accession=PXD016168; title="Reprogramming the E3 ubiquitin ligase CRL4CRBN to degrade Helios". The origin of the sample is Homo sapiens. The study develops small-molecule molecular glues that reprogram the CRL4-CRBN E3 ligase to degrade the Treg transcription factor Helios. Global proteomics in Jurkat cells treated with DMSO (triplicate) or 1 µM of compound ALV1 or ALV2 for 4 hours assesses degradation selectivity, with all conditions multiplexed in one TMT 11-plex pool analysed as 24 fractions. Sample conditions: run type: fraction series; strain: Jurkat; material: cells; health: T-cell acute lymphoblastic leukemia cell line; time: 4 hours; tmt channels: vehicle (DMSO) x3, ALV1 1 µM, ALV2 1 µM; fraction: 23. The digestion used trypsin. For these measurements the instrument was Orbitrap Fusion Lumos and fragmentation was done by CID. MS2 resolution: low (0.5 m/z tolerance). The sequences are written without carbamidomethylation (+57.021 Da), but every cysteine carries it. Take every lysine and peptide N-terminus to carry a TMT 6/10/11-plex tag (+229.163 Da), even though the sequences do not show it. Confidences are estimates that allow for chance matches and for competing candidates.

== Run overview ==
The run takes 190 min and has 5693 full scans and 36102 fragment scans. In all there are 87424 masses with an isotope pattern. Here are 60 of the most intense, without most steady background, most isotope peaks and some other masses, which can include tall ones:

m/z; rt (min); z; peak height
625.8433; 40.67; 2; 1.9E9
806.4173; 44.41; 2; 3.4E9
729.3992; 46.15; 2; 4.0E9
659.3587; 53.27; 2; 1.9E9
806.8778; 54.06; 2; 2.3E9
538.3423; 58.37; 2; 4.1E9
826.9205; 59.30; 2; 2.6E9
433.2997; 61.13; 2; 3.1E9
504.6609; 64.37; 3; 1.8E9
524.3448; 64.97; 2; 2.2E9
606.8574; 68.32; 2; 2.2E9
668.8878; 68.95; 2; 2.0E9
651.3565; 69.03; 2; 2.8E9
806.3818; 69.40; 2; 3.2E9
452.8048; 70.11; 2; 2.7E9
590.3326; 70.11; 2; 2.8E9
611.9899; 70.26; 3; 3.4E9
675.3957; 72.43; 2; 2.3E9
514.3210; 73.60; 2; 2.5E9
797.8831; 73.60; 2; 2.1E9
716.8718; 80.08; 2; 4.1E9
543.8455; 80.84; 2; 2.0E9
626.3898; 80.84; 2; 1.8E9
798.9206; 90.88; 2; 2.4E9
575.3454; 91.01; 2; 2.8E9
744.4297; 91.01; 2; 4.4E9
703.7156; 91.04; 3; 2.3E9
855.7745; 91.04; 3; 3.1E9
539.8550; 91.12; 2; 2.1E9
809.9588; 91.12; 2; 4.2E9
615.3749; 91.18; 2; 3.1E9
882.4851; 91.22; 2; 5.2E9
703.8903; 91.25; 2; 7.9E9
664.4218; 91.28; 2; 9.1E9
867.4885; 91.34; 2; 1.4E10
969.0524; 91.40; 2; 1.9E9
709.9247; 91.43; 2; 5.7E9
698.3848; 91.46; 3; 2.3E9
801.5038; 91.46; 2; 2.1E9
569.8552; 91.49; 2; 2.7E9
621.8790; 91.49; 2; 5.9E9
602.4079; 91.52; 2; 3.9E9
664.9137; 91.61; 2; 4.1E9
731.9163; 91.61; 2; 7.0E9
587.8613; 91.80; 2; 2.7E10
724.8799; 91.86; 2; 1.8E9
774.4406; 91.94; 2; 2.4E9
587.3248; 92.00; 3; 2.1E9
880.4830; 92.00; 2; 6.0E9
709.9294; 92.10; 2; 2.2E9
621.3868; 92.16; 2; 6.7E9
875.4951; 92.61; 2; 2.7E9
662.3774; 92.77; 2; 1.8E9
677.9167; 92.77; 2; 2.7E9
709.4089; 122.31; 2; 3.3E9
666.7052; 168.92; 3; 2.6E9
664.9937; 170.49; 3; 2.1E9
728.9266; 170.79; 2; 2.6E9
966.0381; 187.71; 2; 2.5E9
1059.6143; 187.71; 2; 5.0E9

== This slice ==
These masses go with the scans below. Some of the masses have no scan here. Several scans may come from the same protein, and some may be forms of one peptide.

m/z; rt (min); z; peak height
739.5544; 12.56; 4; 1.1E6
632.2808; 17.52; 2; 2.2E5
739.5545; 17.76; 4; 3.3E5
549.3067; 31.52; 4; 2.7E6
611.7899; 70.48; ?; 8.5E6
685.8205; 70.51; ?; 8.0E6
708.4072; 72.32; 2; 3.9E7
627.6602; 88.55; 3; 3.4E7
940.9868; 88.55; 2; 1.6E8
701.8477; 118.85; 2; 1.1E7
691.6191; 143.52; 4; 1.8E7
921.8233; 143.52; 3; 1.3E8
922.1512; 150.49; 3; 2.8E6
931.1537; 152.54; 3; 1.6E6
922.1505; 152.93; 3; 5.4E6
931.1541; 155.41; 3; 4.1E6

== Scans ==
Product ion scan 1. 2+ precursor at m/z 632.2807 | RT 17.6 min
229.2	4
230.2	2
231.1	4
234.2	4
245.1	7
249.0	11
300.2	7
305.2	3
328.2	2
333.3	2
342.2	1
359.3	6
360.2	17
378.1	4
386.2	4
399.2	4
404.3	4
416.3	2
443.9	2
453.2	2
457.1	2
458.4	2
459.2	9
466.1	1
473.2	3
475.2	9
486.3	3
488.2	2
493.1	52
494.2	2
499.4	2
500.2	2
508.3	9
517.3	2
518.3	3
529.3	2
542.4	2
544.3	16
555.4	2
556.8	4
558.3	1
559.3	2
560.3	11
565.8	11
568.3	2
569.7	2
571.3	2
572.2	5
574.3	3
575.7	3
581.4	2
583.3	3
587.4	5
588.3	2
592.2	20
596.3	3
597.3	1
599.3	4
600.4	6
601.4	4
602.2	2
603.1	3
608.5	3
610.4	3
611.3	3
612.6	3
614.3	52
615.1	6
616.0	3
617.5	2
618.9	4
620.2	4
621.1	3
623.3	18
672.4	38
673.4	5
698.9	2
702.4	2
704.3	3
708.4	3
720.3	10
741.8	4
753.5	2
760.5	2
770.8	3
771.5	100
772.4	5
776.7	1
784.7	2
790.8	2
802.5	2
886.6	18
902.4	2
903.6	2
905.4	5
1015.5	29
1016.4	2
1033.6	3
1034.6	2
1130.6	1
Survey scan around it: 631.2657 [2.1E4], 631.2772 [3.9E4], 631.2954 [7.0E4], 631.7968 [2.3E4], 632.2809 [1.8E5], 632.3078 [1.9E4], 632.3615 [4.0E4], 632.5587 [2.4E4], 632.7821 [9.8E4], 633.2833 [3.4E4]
Annotation: 771.5 is b7 | 493.1 is y4 | 672.4 is b6 | 1015.5 is b9 | 592.2 is y5 | 623.3 is precursor-H2O^2+ | 886.6 is b8 | 360.2 is y3-H2O | 544.3 is b4 | 249.0 is y2 | 720.3 is y7 | 475.2 is y4-H2O | 359.3 is b1 | 673.4 is b6 13C | 905.4 is y10 | 772.4 is b7 13C | 378.1 is y3 | 601.4 is b5 | 231.1 is y2-H2O | 574.3 is y5-H2O | 583.3 is b5-H2O | 1016.4 is b9 13C | 494.2 is y4 13C | 1130.6 is b10
Potential peptides:
- EGGAGAVDEDD - confident, 99%
From: CLIP-associating protein 2 (CLASP2, O75122)

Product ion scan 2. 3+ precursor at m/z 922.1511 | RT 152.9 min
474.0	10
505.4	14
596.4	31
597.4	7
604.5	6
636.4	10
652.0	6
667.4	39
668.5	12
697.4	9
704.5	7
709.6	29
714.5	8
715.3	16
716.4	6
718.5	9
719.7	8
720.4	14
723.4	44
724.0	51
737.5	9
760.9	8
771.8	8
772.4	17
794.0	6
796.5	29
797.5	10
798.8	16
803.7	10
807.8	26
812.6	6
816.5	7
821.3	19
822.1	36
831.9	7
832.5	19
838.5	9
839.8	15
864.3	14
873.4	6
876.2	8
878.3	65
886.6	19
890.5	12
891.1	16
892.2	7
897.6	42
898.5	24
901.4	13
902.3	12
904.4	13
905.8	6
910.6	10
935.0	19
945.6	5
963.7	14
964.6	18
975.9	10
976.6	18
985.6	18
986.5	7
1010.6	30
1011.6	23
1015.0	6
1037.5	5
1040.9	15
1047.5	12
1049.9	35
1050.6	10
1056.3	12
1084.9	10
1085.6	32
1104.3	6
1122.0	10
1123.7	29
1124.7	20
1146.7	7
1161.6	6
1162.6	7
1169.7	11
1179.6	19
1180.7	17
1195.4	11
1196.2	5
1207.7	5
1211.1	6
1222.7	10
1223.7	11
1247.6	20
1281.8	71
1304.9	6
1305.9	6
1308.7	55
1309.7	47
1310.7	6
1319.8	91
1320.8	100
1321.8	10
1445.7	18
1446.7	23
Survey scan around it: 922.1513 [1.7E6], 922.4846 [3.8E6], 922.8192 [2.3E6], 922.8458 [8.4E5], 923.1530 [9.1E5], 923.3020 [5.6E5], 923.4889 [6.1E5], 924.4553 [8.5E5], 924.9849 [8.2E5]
Annotation: 1319.8 is y12 | 878.3 is b13^2+ | 1308.7 is b9 | 1309.7 is b9 13C | 723.4 is b10^2+ | 897.6 is y8 | 667.4 is y6 | 1049.9 is b16^2+ | 596.4 is y5 | 1010.6 is y9 | 796.5 is y7 | 1123.7 is y10 | 898.5 is y8 13C | 1011.6 is y9 13C | 1124.7 is y10 13C | 1179.6 is b8 | 1445.7 is b10 | 1180.7 is b8 13C | 963.7 is b6 | 668.5 is y6 13C | 1222.7 is y11 | 1050.6 is b7 | 797.5 is y7 13C | 697.4 is b4-H2O | 771.8 is b11^2+ | 816.5 is b5 | 597.4 is y5 13C | 1146.7 is y20^2+ | 1162.6 is b8-NH3 | 812.6 is b12-H2O^2+ | 1161.6 is b8-H2O | 945.6 is b6-H2O
Potential peptides:
- DQLQ(deam)TFSEEHPVLLTEAPLNPR - possible, 50%
- DQ(deam)LQTFSEEHPVLLTEAPLNPR - possible, 45%
These differ only in where the modification sits.
From: Alpha-centractin (ACTR1A, P61163)

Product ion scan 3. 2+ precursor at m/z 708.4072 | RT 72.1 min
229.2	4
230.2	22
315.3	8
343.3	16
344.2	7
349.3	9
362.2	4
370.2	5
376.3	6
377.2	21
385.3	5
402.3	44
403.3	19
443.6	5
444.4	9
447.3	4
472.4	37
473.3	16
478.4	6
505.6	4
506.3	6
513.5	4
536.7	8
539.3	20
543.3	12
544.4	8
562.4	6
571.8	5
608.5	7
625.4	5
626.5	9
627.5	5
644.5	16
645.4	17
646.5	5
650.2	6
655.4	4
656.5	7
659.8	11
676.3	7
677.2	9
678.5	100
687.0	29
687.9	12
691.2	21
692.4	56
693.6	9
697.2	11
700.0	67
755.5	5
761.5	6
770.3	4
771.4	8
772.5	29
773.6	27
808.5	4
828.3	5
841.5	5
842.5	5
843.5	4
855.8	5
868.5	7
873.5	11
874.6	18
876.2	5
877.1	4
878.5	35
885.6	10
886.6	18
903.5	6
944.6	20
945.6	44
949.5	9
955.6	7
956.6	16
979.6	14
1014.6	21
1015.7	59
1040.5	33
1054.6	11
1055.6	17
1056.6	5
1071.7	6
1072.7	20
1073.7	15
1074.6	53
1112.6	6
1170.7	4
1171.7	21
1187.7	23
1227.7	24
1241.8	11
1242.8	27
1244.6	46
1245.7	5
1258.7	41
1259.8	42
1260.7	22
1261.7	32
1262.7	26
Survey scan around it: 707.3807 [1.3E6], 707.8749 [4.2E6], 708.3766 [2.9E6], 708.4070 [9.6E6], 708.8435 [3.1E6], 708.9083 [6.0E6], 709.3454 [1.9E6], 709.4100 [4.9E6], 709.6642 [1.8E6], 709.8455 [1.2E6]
Annotation: 402.3 is y4 | 472.4 is b2 | 772.5 is y7 or b5 | 1014.6 is b7 | 944.6 is y9 | 1055.6 is y10-H2O | 343.3 is b1 | 644.5 is b4 or y6 | 543.3 is b3 | 1054.6 is b8-NH3 | 873.5 is y8 | 1241.8 is b10 | 885.6 is b6 | 626.5 is b4-H2O or y6-H2O | 444.4 is a2 | 315.3 is a1 | 868.5 is b6-NH3 | 1071.7 is b8 | 385.3 is y4-NH3 | 229.2 is y2-NH3 | 1170.7 is b9
Potential peptides:
- LEATQLEGVAR - confident, 99%
From: Msx2-interacting protein (SPEN, Q96T58)

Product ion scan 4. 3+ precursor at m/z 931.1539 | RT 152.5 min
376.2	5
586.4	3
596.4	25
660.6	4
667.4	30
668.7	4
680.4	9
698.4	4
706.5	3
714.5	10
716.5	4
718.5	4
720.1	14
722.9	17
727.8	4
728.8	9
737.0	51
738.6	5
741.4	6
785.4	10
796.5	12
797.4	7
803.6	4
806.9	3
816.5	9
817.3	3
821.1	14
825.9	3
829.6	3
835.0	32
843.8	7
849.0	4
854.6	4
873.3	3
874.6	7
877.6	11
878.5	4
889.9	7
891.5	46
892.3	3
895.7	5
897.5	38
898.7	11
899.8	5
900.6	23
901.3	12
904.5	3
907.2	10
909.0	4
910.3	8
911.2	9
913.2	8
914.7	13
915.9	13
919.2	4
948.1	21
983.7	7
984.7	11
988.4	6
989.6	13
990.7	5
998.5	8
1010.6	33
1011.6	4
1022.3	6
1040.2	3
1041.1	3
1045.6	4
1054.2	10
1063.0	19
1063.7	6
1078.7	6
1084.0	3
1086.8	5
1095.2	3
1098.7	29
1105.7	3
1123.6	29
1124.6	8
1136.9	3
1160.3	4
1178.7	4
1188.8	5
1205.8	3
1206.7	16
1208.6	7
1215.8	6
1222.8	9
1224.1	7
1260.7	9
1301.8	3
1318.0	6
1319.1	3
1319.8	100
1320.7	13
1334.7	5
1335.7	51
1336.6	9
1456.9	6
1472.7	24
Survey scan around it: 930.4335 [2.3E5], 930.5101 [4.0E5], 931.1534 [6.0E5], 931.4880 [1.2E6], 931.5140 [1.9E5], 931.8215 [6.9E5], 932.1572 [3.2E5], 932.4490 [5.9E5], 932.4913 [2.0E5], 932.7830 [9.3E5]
Annotation: 1319.8 is y12 | 1335.7 is b9 | 737.0 is b10^2+ | 891.5 is b13^2+ | 897.5 is y8 | 1010.6 is y9 | 835.0 is b12^2+ | 667.4 is y6 | 1123.6 is y10 | 1098.7 is b17^2+ | 596.4 is y5 | 1472.7 is b10 | 948.1 is b14^2+ | 1063.0 is b16^2+ | 1206.7 is b8 | 720.1 is y13-H2O^2+ | 1320.7 is y12 13C | 989.6 is b15-H2O^2+ | 796.5 is y7 | 898.7 is y8 13C | 714.5 is b4 | 1054.2 is b16-H2O^2+ | 785.4 is b11^2+ | 1336.6 is b9 13C | 1222.8 is y11 | 816.5 is y21^3+ | 1260.7 is b20^2+ | 728.8 is y13^2+ | 1124.6 is y10 13C | 998.5 is b15^2+ | 1224.1 is y21^2+ | 797.4 is y7 13C | 1456.9 is y13 | 1160.3 is y20^2+ | 660.6 is y12^2+ | 1011.6 is y9 13C | 1105.7 is y10-H2O | 586.4 is b3 | 1205.8 is y11-NH3 | 1301.8 is y12-H2O
Potential peptides:
- DQLQT(fo)FSEEHPVLLTEAPLNPR - possible, 60%
- DQLQTFS(fo)EEHPVLLTEAPLNPR - unlikely, 25%
These differ only in where the modification sits.
From: Alpha-centractin (ACTR1A, P61163)

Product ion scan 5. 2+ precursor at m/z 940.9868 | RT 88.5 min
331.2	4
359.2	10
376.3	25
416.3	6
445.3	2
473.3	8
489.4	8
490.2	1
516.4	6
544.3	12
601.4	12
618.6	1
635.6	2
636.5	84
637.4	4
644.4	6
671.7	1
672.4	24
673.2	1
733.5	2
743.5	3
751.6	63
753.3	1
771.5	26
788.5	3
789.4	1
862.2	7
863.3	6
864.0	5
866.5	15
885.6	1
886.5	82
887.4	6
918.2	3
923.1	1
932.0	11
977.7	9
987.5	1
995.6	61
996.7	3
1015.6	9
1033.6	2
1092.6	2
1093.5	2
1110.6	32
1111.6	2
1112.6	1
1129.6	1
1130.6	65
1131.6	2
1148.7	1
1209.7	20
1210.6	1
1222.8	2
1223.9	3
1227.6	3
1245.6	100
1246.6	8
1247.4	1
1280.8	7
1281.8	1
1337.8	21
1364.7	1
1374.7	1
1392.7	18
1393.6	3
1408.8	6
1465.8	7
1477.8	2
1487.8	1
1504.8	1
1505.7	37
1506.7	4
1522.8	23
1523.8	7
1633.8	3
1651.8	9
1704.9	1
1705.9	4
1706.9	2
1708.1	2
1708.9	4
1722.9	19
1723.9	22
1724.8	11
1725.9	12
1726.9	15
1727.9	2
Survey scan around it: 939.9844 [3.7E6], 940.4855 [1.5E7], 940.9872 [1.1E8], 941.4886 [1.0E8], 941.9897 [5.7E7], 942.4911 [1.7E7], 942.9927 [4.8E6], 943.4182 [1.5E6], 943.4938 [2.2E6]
Against scan 1, this peptide measures about 617.41 Da heavier. Recurring here: scan 1's b1, b4, b5, b6, b7, b8, b9 and b10. Moved by the same mass: that scan's y2 to 866.5 (y5 here), y3 to 995.6 (y6 here), y4 to 1110.6 (y7 here), y5 to 1209.7 (y8 here), y7 to 1337.8 (y10 here).
Annotation: 1245.6 is b11 | 636.5 is y3 | 886.5 is b8 | 1130.6 is b10 | 751.6 is y4 | 995.6 is y6 | 1505.7 is b13 | 1110.6 is y7 | 771.5 is b7 | 376.3 is y1 | 672.4 is b6 | 1522.8 is y13 | 1337.8 is y10 | 1209.7 is y8 | 1392.7 is b12 | 866.5 is y5 | 601.4 is b5 | 544.3 is b4 | 932.0 is precursor-H2O^2+ | 359.2 is b1 | 1015.6 is b9 | 489.4 is y2 | 1246.6 is b11 13C | 473.3 is b3 | 1465.8 is y12 | 1280.8 is y9 | 1523.8 is y13 13C | 887.4 is b8 13C | 516.4 is a4 | 644.4 is a6 | 1408.8 is y11 | 416.3 is b2 | 1506.7 is b13 13C | 331.2 is a1 | 637.4 is y3 13C | 996.7 is y6 13C | 743.5 is a7 | 1227.6 is b11-H2O | 1393.6 is b12 13C | 1477.8 is a13 | 445.3 is a3 | 1131.6 is b10 13C | 1092.6 is y7-H2O | 1111.6 is y7 13C | 1504.8 is y13-H2O | 1210.6 is y8 13C | 1487.8 is b13-H2O | 490.2 is y2 13C | 1281.8 is y9 13C
Potential peptides:
- EGGAGAVDEDDFIK - confident, 99%
From: CLIP-associating protein 2 (CLASP2, O75122)

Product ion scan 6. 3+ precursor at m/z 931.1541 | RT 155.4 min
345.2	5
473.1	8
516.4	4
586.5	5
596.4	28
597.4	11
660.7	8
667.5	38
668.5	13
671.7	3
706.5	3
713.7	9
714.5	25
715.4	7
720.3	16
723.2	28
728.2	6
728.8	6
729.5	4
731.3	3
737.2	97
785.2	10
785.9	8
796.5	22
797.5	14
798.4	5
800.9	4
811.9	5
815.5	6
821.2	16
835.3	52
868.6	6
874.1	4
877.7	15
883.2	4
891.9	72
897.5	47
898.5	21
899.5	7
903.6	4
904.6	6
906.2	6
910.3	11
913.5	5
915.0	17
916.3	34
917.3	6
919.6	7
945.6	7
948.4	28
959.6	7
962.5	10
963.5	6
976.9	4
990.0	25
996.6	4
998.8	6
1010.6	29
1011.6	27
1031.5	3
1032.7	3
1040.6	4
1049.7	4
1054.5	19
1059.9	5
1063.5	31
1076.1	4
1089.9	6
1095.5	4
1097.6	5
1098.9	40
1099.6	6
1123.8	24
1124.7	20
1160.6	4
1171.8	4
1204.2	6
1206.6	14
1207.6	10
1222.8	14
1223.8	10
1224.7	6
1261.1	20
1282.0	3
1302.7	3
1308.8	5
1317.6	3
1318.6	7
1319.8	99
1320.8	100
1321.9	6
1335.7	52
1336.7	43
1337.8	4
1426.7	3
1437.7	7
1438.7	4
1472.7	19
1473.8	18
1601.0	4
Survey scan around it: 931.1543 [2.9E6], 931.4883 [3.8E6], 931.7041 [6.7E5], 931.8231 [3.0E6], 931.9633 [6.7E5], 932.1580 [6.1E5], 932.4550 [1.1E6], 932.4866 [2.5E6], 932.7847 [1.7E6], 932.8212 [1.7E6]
Annotation: 1320.8 is y12 13C | 1319.8 is y12 | 737.2 is b10^2+ | 891.9 is b13^2+ | 835.3 is b12^2+ | 1335.7 is b9 | 897.5 is y8 | 1336.7 is b9 13C | 1098.9 is b17^2+ | 667.5 is y6 | 1063.5 is b16^2+ | 1010.6 is y9 | 596.4 is y5 | 948.4 is b14^2+ | 714.5 is b4 | 1123.8 is y10 | 796.5 is y7 | 898.5 is y8 13C | 1261.1 is b20^2+ | 1124.7 is y10 13C | 1472.7 is b10 | 1473.8 is b10 13C | 1222.8 is y11 | 1206.6 is b8 | 668.5 is y6 13C | 597.4 is y5 13C | 1223.8 is y11 13C | 1207.6 is b8 13C | 962.5 is b6 | 660.7 is y12^2+ | 945.6 is b6-NH3 | 715.4 is b4 13C | 963.5 is b6 13C | 998.8 is b15^2+ | 815.5 is b5 | 586.5 is b3 | 345.2 is b1
Potential peptides:
- DQLQTFS(fo)EEHPVLLTEAPLNPR - likely, 65%
From: Alpha-centractin (ACTR1A, P61163), if the peptide is right

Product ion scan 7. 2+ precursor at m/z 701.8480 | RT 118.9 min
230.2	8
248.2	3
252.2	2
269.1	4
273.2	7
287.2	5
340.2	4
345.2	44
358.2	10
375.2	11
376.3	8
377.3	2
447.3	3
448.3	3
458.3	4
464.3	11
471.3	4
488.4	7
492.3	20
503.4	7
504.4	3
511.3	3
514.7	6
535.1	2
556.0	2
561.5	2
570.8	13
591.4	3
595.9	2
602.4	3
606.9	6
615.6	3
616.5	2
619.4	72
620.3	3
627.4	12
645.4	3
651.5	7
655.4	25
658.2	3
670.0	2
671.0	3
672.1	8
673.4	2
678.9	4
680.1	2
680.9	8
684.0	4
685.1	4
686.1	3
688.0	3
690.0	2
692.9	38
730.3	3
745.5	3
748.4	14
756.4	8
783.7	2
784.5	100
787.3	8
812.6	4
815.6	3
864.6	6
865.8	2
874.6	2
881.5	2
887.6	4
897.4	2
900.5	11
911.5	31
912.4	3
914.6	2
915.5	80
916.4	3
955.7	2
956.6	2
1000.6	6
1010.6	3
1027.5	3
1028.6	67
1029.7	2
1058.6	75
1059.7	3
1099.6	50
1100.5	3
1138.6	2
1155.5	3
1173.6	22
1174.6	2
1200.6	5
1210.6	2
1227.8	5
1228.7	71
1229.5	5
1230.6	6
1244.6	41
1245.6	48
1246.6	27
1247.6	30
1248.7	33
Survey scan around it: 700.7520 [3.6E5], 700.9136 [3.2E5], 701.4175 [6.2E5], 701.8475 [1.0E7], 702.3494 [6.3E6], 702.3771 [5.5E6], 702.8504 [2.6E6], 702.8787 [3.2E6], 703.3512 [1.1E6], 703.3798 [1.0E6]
Annotation: 784.5 is b4 | 915.5 is b5 | 1058.6 is y8 | 619.4 is y5 | 1228.7 is b8 | 1028.6 is b6 | 1099.6 is b7 | 345.2 is b1 | 692.9 is precursor-H2O^2+ | 911.5 is y7 | 655.4 is b3 | 492.3 is b2 | 748.4 is y6 | 627.4 is a3 | 464.3 is a2 | 375.2 is y3 | 358.2 is y3-NH3 | 756.4 is a4 | 488.4 is y4 | 1200.6 is a8 | 1229.5 is b8 13C | 287.2 is y2-NH3 | 471.3 is y4-NH3 | 1100.5 is b7 13C | 916.4 is b5 13C | 730.3 is y6-H2O | 912.4 is y7 13C | 620.3 is y5 13C | 1059.7 is y8 13C | 602.4 is y5-NH3 | 1010.6 is b6-H2O | 897.4 is b5-H2O | 1029.7 is b6 13C | 1210.6 is b8-H2O
Potential peptides:
- DFYEMLAER - confident, 99%
From: Msx2-interacting protein (SPEN, Q96T58)

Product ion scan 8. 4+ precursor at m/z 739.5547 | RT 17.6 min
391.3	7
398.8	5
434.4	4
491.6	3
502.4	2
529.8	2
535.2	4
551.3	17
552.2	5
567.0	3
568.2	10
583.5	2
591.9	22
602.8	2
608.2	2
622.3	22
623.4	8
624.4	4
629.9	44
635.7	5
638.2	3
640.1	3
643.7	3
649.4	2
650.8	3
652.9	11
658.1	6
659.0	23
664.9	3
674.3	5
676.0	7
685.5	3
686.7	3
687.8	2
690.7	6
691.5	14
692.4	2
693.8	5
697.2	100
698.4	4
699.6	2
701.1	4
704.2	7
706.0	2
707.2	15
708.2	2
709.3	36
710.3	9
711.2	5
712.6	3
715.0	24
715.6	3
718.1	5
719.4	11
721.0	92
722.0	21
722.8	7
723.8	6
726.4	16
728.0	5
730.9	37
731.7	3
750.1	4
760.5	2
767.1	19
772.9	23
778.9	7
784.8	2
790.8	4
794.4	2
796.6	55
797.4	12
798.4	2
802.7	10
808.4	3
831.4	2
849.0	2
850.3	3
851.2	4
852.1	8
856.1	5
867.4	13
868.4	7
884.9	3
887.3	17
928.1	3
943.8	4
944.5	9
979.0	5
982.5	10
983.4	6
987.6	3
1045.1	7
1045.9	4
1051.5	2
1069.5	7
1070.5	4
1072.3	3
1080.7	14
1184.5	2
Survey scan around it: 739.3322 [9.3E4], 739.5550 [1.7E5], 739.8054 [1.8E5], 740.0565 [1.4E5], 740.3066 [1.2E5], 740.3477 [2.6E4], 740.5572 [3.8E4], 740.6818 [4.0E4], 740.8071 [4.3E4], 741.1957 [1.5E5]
Annotation: 697.2 is b16^3+ | 721.0 is b17^3+ | 796.6 is y7 | 629.9 is b14^3+ | 730.9 is y20^3+ | 709.3 is y6 | 659.0 is b15^3+ | 591.9 is b13^3+ | 622.3 is y5 | 551.3 is y4 | 887.3 is b13^2+ | 1080.7 is b17^2+ | 867.4 is y8 | 797.4 is y7 13C | 568.2 is b12^3+ | 982.5 is y9 | 710.3 is y6 13C | 623.4 is y5 13C | 1069.5 is y10 | 391.3 is y3 | 868.4 is y8 13C | 983.4 is y9 13C | 552.2 is y4 13C | 1070.5 is y10 13C | 1051.5 is y10-H2O
Potential peptides:
- RYESYGM(ox)HSDDDANSDASSACSER - confident, 99%
From: CLIP-associating protein 2 (CLASP2, O75122)

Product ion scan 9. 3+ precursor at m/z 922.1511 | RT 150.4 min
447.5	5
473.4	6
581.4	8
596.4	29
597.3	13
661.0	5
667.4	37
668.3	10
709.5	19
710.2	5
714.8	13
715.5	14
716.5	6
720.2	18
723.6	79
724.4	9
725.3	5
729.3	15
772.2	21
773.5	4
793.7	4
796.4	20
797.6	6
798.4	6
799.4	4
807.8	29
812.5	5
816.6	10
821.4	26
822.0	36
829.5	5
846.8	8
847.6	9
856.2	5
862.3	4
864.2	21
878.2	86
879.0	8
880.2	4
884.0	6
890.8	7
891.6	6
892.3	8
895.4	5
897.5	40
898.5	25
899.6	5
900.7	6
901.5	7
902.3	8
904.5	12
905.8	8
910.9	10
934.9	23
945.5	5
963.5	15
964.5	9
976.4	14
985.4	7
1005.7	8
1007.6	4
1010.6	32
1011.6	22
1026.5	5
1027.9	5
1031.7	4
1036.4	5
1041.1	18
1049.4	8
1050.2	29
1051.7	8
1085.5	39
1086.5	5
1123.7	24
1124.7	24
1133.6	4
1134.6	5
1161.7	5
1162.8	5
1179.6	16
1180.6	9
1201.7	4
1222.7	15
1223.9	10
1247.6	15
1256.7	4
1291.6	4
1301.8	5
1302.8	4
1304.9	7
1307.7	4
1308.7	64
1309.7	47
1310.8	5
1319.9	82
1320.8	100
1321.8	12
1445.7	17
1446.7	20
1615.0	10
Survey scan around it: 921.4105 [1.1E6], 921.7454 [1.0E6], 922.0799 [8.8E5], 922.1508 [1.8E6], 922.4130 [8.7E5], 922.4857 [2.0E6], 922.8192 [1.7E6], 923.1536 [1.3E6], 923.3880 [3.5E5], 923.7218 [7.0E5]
Annotation: 878.2 is b13^2+ | 1319.9 is y12 | 723.6 is b10^2+ | 1308.7 is b9 | 1309.7 is b9 13C | 897.5 is y8 | 1085.5 is b17^2+ | 667.4 is y6 | 1010.6 is y9 | 596.4 is y5 | 807.8 is y21^3+ | 821.4 is b12^2+ | 898.5 is y8 13C | 1124.7 is b18-H2O^2+ | 1123.7 is y10 | 934.9 is b14^2+ | 1011.6 is y9 13C | 772.2 is b11^2+ | 796.4 is y7 | 1445.7 is b10 | 1179.6 is b8 | 1247.6 is b20^2+ | 963.5 is b6 | 1222.7 is y11 | 729.3 is y13^2+ | 715.5 is b4 | 597.3 is y5 13C | 668.3 is y6 13C | 816.6 is b5 | 1180.6 is b8 13C | 964.5 is b6 13C | 901.5 is y16^2+ | 473.4 is b2 | 716.5 is b4 13C | 797.6 is y7 13C | 945.5 is b6-H2O | 1161.7 is b8-H2O | 812.5 is b12-H2O^2+ | 1301.8 is y12-H2O | 1133.6 is b18^2+ | 793.7 is y14^2+
Potential peptides:
- DQLQ(deam)TFSEEHPVLLTEAPLNPR - likely, 75%
- DQ(deam)LQTFSEEHPVLLTEAPLNPR - unlikely, 20%
These differ only in where the modification sits.
From: Alpha-centractin (ACTR1A, P61163)

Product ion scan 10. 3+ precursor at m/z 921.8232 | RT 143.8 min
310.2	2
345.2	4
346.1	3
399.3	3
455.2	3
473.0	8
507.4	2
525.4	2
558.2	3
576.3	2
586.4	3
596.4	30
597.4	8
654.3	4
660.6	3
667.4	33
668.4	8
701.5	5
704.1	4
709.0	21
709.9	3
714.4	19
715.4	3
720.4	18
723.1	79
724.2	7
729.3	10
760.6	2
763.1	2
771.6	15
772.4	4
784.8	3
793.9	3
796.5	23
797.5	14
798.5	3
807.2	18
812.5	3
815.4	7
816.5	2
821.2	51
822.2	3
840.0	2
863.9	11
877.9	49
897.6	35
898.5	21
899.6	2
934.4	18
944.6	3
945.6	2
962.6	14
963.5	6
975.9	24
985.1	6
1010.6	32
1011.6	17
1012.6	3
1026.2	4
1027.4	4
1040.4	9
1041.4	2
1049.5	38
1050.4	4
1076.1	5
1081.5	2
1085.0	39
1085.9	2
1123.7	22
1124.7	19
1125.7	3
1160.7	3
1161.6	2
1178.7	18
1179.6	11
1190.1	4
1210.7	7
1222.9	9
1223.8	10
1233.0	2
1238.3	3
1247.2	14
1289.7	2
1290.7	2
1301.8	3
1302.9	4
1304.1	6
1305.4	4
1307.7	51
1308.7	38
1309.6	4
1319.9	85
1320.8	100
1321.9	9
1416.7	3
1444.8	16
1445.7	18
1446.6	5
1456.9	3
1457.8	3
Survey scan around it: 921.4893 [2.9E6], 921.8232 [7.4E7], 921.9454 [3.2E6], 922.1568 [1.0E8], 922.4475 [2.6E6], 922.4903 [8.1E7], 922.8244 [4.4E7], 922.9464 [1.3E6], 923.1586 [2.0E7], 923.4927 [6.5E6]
Annotation: 1319.9 is y12 | 723.1 is b10^2+ | 1307.7 is b9 | 821.2 is b12^2+ | 877.9 is b13^2+ | 1085.0 is b17^2+ | 1308.7 is b9 13C | 1049.5 is b7 or b16^2+ | 897.6 is y8 | 667.4 is y6 | 1010.6 is y9 | 596.4 is y5 | 796.5 is y7 | 1123.7 is y10 | 898.5 is y8 13C | 714.4 is b4 | 1124.7 is y10 13C | 1445.7 is b10 13C | 1178.7 is b8 | 807.2 is y21^3+ | 1011.6 is y9 13C | 1444.8 is b10 | 771.6 is b11^2+ | 962.6 is b6 | 1179.6 is b8 13C | 729.3 is y13^2+ | 1222.9 is y11 | 668.4 is y6 13C | 597.4 is y5 13C | 815.4 is b5 | 963.5 is b6 13C | 345.2 is b1 | 660.6 is y12^2+ | 586.4 is b3 | 1416.7 is a10 | 944.6 is b6-H2O | 715.4 is b4 13C | 1457.8 is y13 13C | 1160.7 is b8-H2O | 1301.8 is y12-H2O | 1456.9 is y13 | 816.5 is b5 13C | 1289.7 is b9-H2O | 945.6 is b6-H2O 13C
Potential peptides:
- DQLQTFSEEHPVLLTEAPLNPR - confident, 99%
From: Alpha-centractin (ACTR1A, P61163)

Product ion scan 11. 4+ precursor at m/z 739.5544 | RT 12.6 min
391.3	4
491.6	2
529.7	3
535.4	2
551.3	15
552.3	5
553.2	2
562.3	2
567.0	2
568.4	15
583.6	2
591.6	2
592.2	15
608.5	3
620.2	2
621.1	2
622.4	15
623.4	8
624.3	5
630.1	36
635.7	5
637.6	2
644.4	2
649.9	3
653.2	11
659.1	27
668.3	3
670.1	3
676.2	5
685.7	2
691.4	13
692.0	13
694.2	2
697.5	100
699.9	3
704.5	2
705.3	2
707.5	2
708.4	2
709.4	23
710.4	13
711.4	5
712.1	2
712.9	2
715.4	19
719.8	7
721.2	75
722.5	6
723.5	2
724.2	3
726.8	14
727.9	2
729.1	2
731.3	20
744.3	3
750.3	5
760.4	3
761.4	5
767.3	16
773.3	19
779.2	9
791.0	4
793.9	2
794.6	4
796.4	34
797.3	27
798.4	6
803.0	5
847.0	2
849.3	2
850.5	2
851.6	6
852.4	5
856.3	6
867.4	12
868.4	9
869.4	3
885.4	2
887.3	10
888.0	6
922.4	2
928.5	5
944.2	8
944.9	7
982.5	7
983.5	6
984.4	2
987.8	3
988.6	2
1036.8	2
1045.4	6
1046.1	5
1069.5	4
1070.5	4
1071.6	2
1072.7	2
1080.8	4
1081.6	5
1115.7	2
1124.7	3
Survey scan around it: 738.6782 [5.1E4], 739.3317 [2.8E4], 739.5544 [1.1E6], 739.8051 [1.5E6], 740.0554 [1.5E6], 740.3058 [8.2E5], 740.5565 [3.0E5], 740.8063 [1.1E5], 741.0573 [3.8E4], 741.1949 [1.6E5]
The same precursor as scan 8, but 5 min earlier. Recurring here: scan 8's y4, y5, y6, y7, y8, y9, y10 and y20^3+.
Annotation: 796.4 is y7 | 709.4 is y6 | 731.3 is y20^3+ | 551.3 is y4 | 622.4 is y5 | 691.4 is y6-H2O | 710.4 is y6 13C | 867.4 is y8 | 887.3 is b13^2+ | 868.4 is y8 13C | 623.4 is y5 13C | 982.5 is y9 | 928.5 is b5 | 552.3 is y4 13C | 391.3 is y3 | 1069.5 is y10
Potential peptides:
- RYESYGM(ox)HSDDDANSDASSACSER - confident, 99%
From: CLIP-associating protein 2 (CLASP2, O75122)

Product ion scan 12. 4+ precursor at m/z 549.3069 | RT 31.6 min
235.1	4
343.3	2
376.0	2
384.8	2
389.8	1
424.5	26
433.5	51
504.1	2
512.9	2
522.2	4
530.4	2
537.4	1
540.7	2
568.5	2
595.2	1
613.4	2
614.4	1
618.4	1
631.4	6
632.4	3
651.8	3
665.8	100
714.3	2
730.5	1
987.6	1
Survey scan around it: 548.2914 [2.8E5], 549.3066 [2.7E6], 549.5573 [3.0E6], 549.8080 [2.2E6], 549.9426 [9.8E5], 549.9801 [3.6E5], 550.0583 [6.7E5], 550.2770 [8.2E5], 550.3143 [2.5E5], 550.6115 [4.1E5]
Annotation: 665.8 is b11^2+ | 433.5 is y7^2+ | 424.5 is y7-H2O^2+ | 631.4 is y5 | 522.2 is b13^3+ | 632.4 is y5 13C | 384.8 is y6^2+ | 343.3 is b1 | 530.4 is y4
Potential peptides:
- LPAGPANRPPEPHTQVQR - probable, 90%
From: Msx2-interacting protein (SPEN, Q96T58)

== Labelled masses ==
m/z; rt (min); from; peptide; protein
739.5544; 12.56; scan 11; RYESYGM(ox)HSDDDANSDASSACSER; CLASP2
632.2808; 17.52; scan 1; EGGAGAVDEDD; CLASP2
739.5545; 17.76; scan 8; RYESYGM(ox)HSDDDANSDASSACSER; CLASP2
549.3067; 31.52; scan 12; LPAGPANRPPEPHTQVQR; SPEN
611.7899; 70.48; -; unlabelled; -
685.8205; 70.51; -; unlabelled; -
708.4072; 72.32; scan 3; LEATQLEGVAR; SPEN
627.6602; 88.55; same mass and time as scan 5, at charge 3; EGGAGAVDEDDFIK; CLASP2
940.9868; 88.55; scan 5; EGGAGAVDEDDFIK; CLASP2
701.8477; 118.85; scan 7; DFYEMLAER; SPEN
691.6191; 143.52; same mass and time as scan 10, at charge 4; DQLQTFSEEHPVLLTEAPLNPR; ACTR1A
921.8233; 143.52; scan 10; DQLQTFSEEHPVLLTEAPLNPR; ACTR1A
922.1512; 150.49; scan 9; DQLQ(deam)TFSEEHPVLLTEAPLNPR (site uncertain); ACTR1A
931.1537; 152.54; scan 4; DQLQT(fo)FSEEHPVLLTEAPLNPR (site uncertain); ACTR1A
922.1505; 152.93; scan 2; DQLQ(deam)TFSEEHPVLLTEAPLNPR (site uncertain); ACTR1A
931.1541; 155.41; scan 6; DQLQTFS(fo)EEHPVLLTEAPLNPR (uncertain); ACTR1A, if the peptide is right

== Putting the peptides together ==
- Scans 1, 5, 8 and 11: 3 peptides of CLIP-associating protein 2 (CLASP2, O75122). These scans cover residues 59-72 and 613-636 of its 1294 residues.
- Scans 3, 7 and 12: 3 peptides of Msx2-interacting protein (SPEN, Q96T58). These scans cover residues 608-616, 3404-3421 and 3555-3565 of its 3664 residues.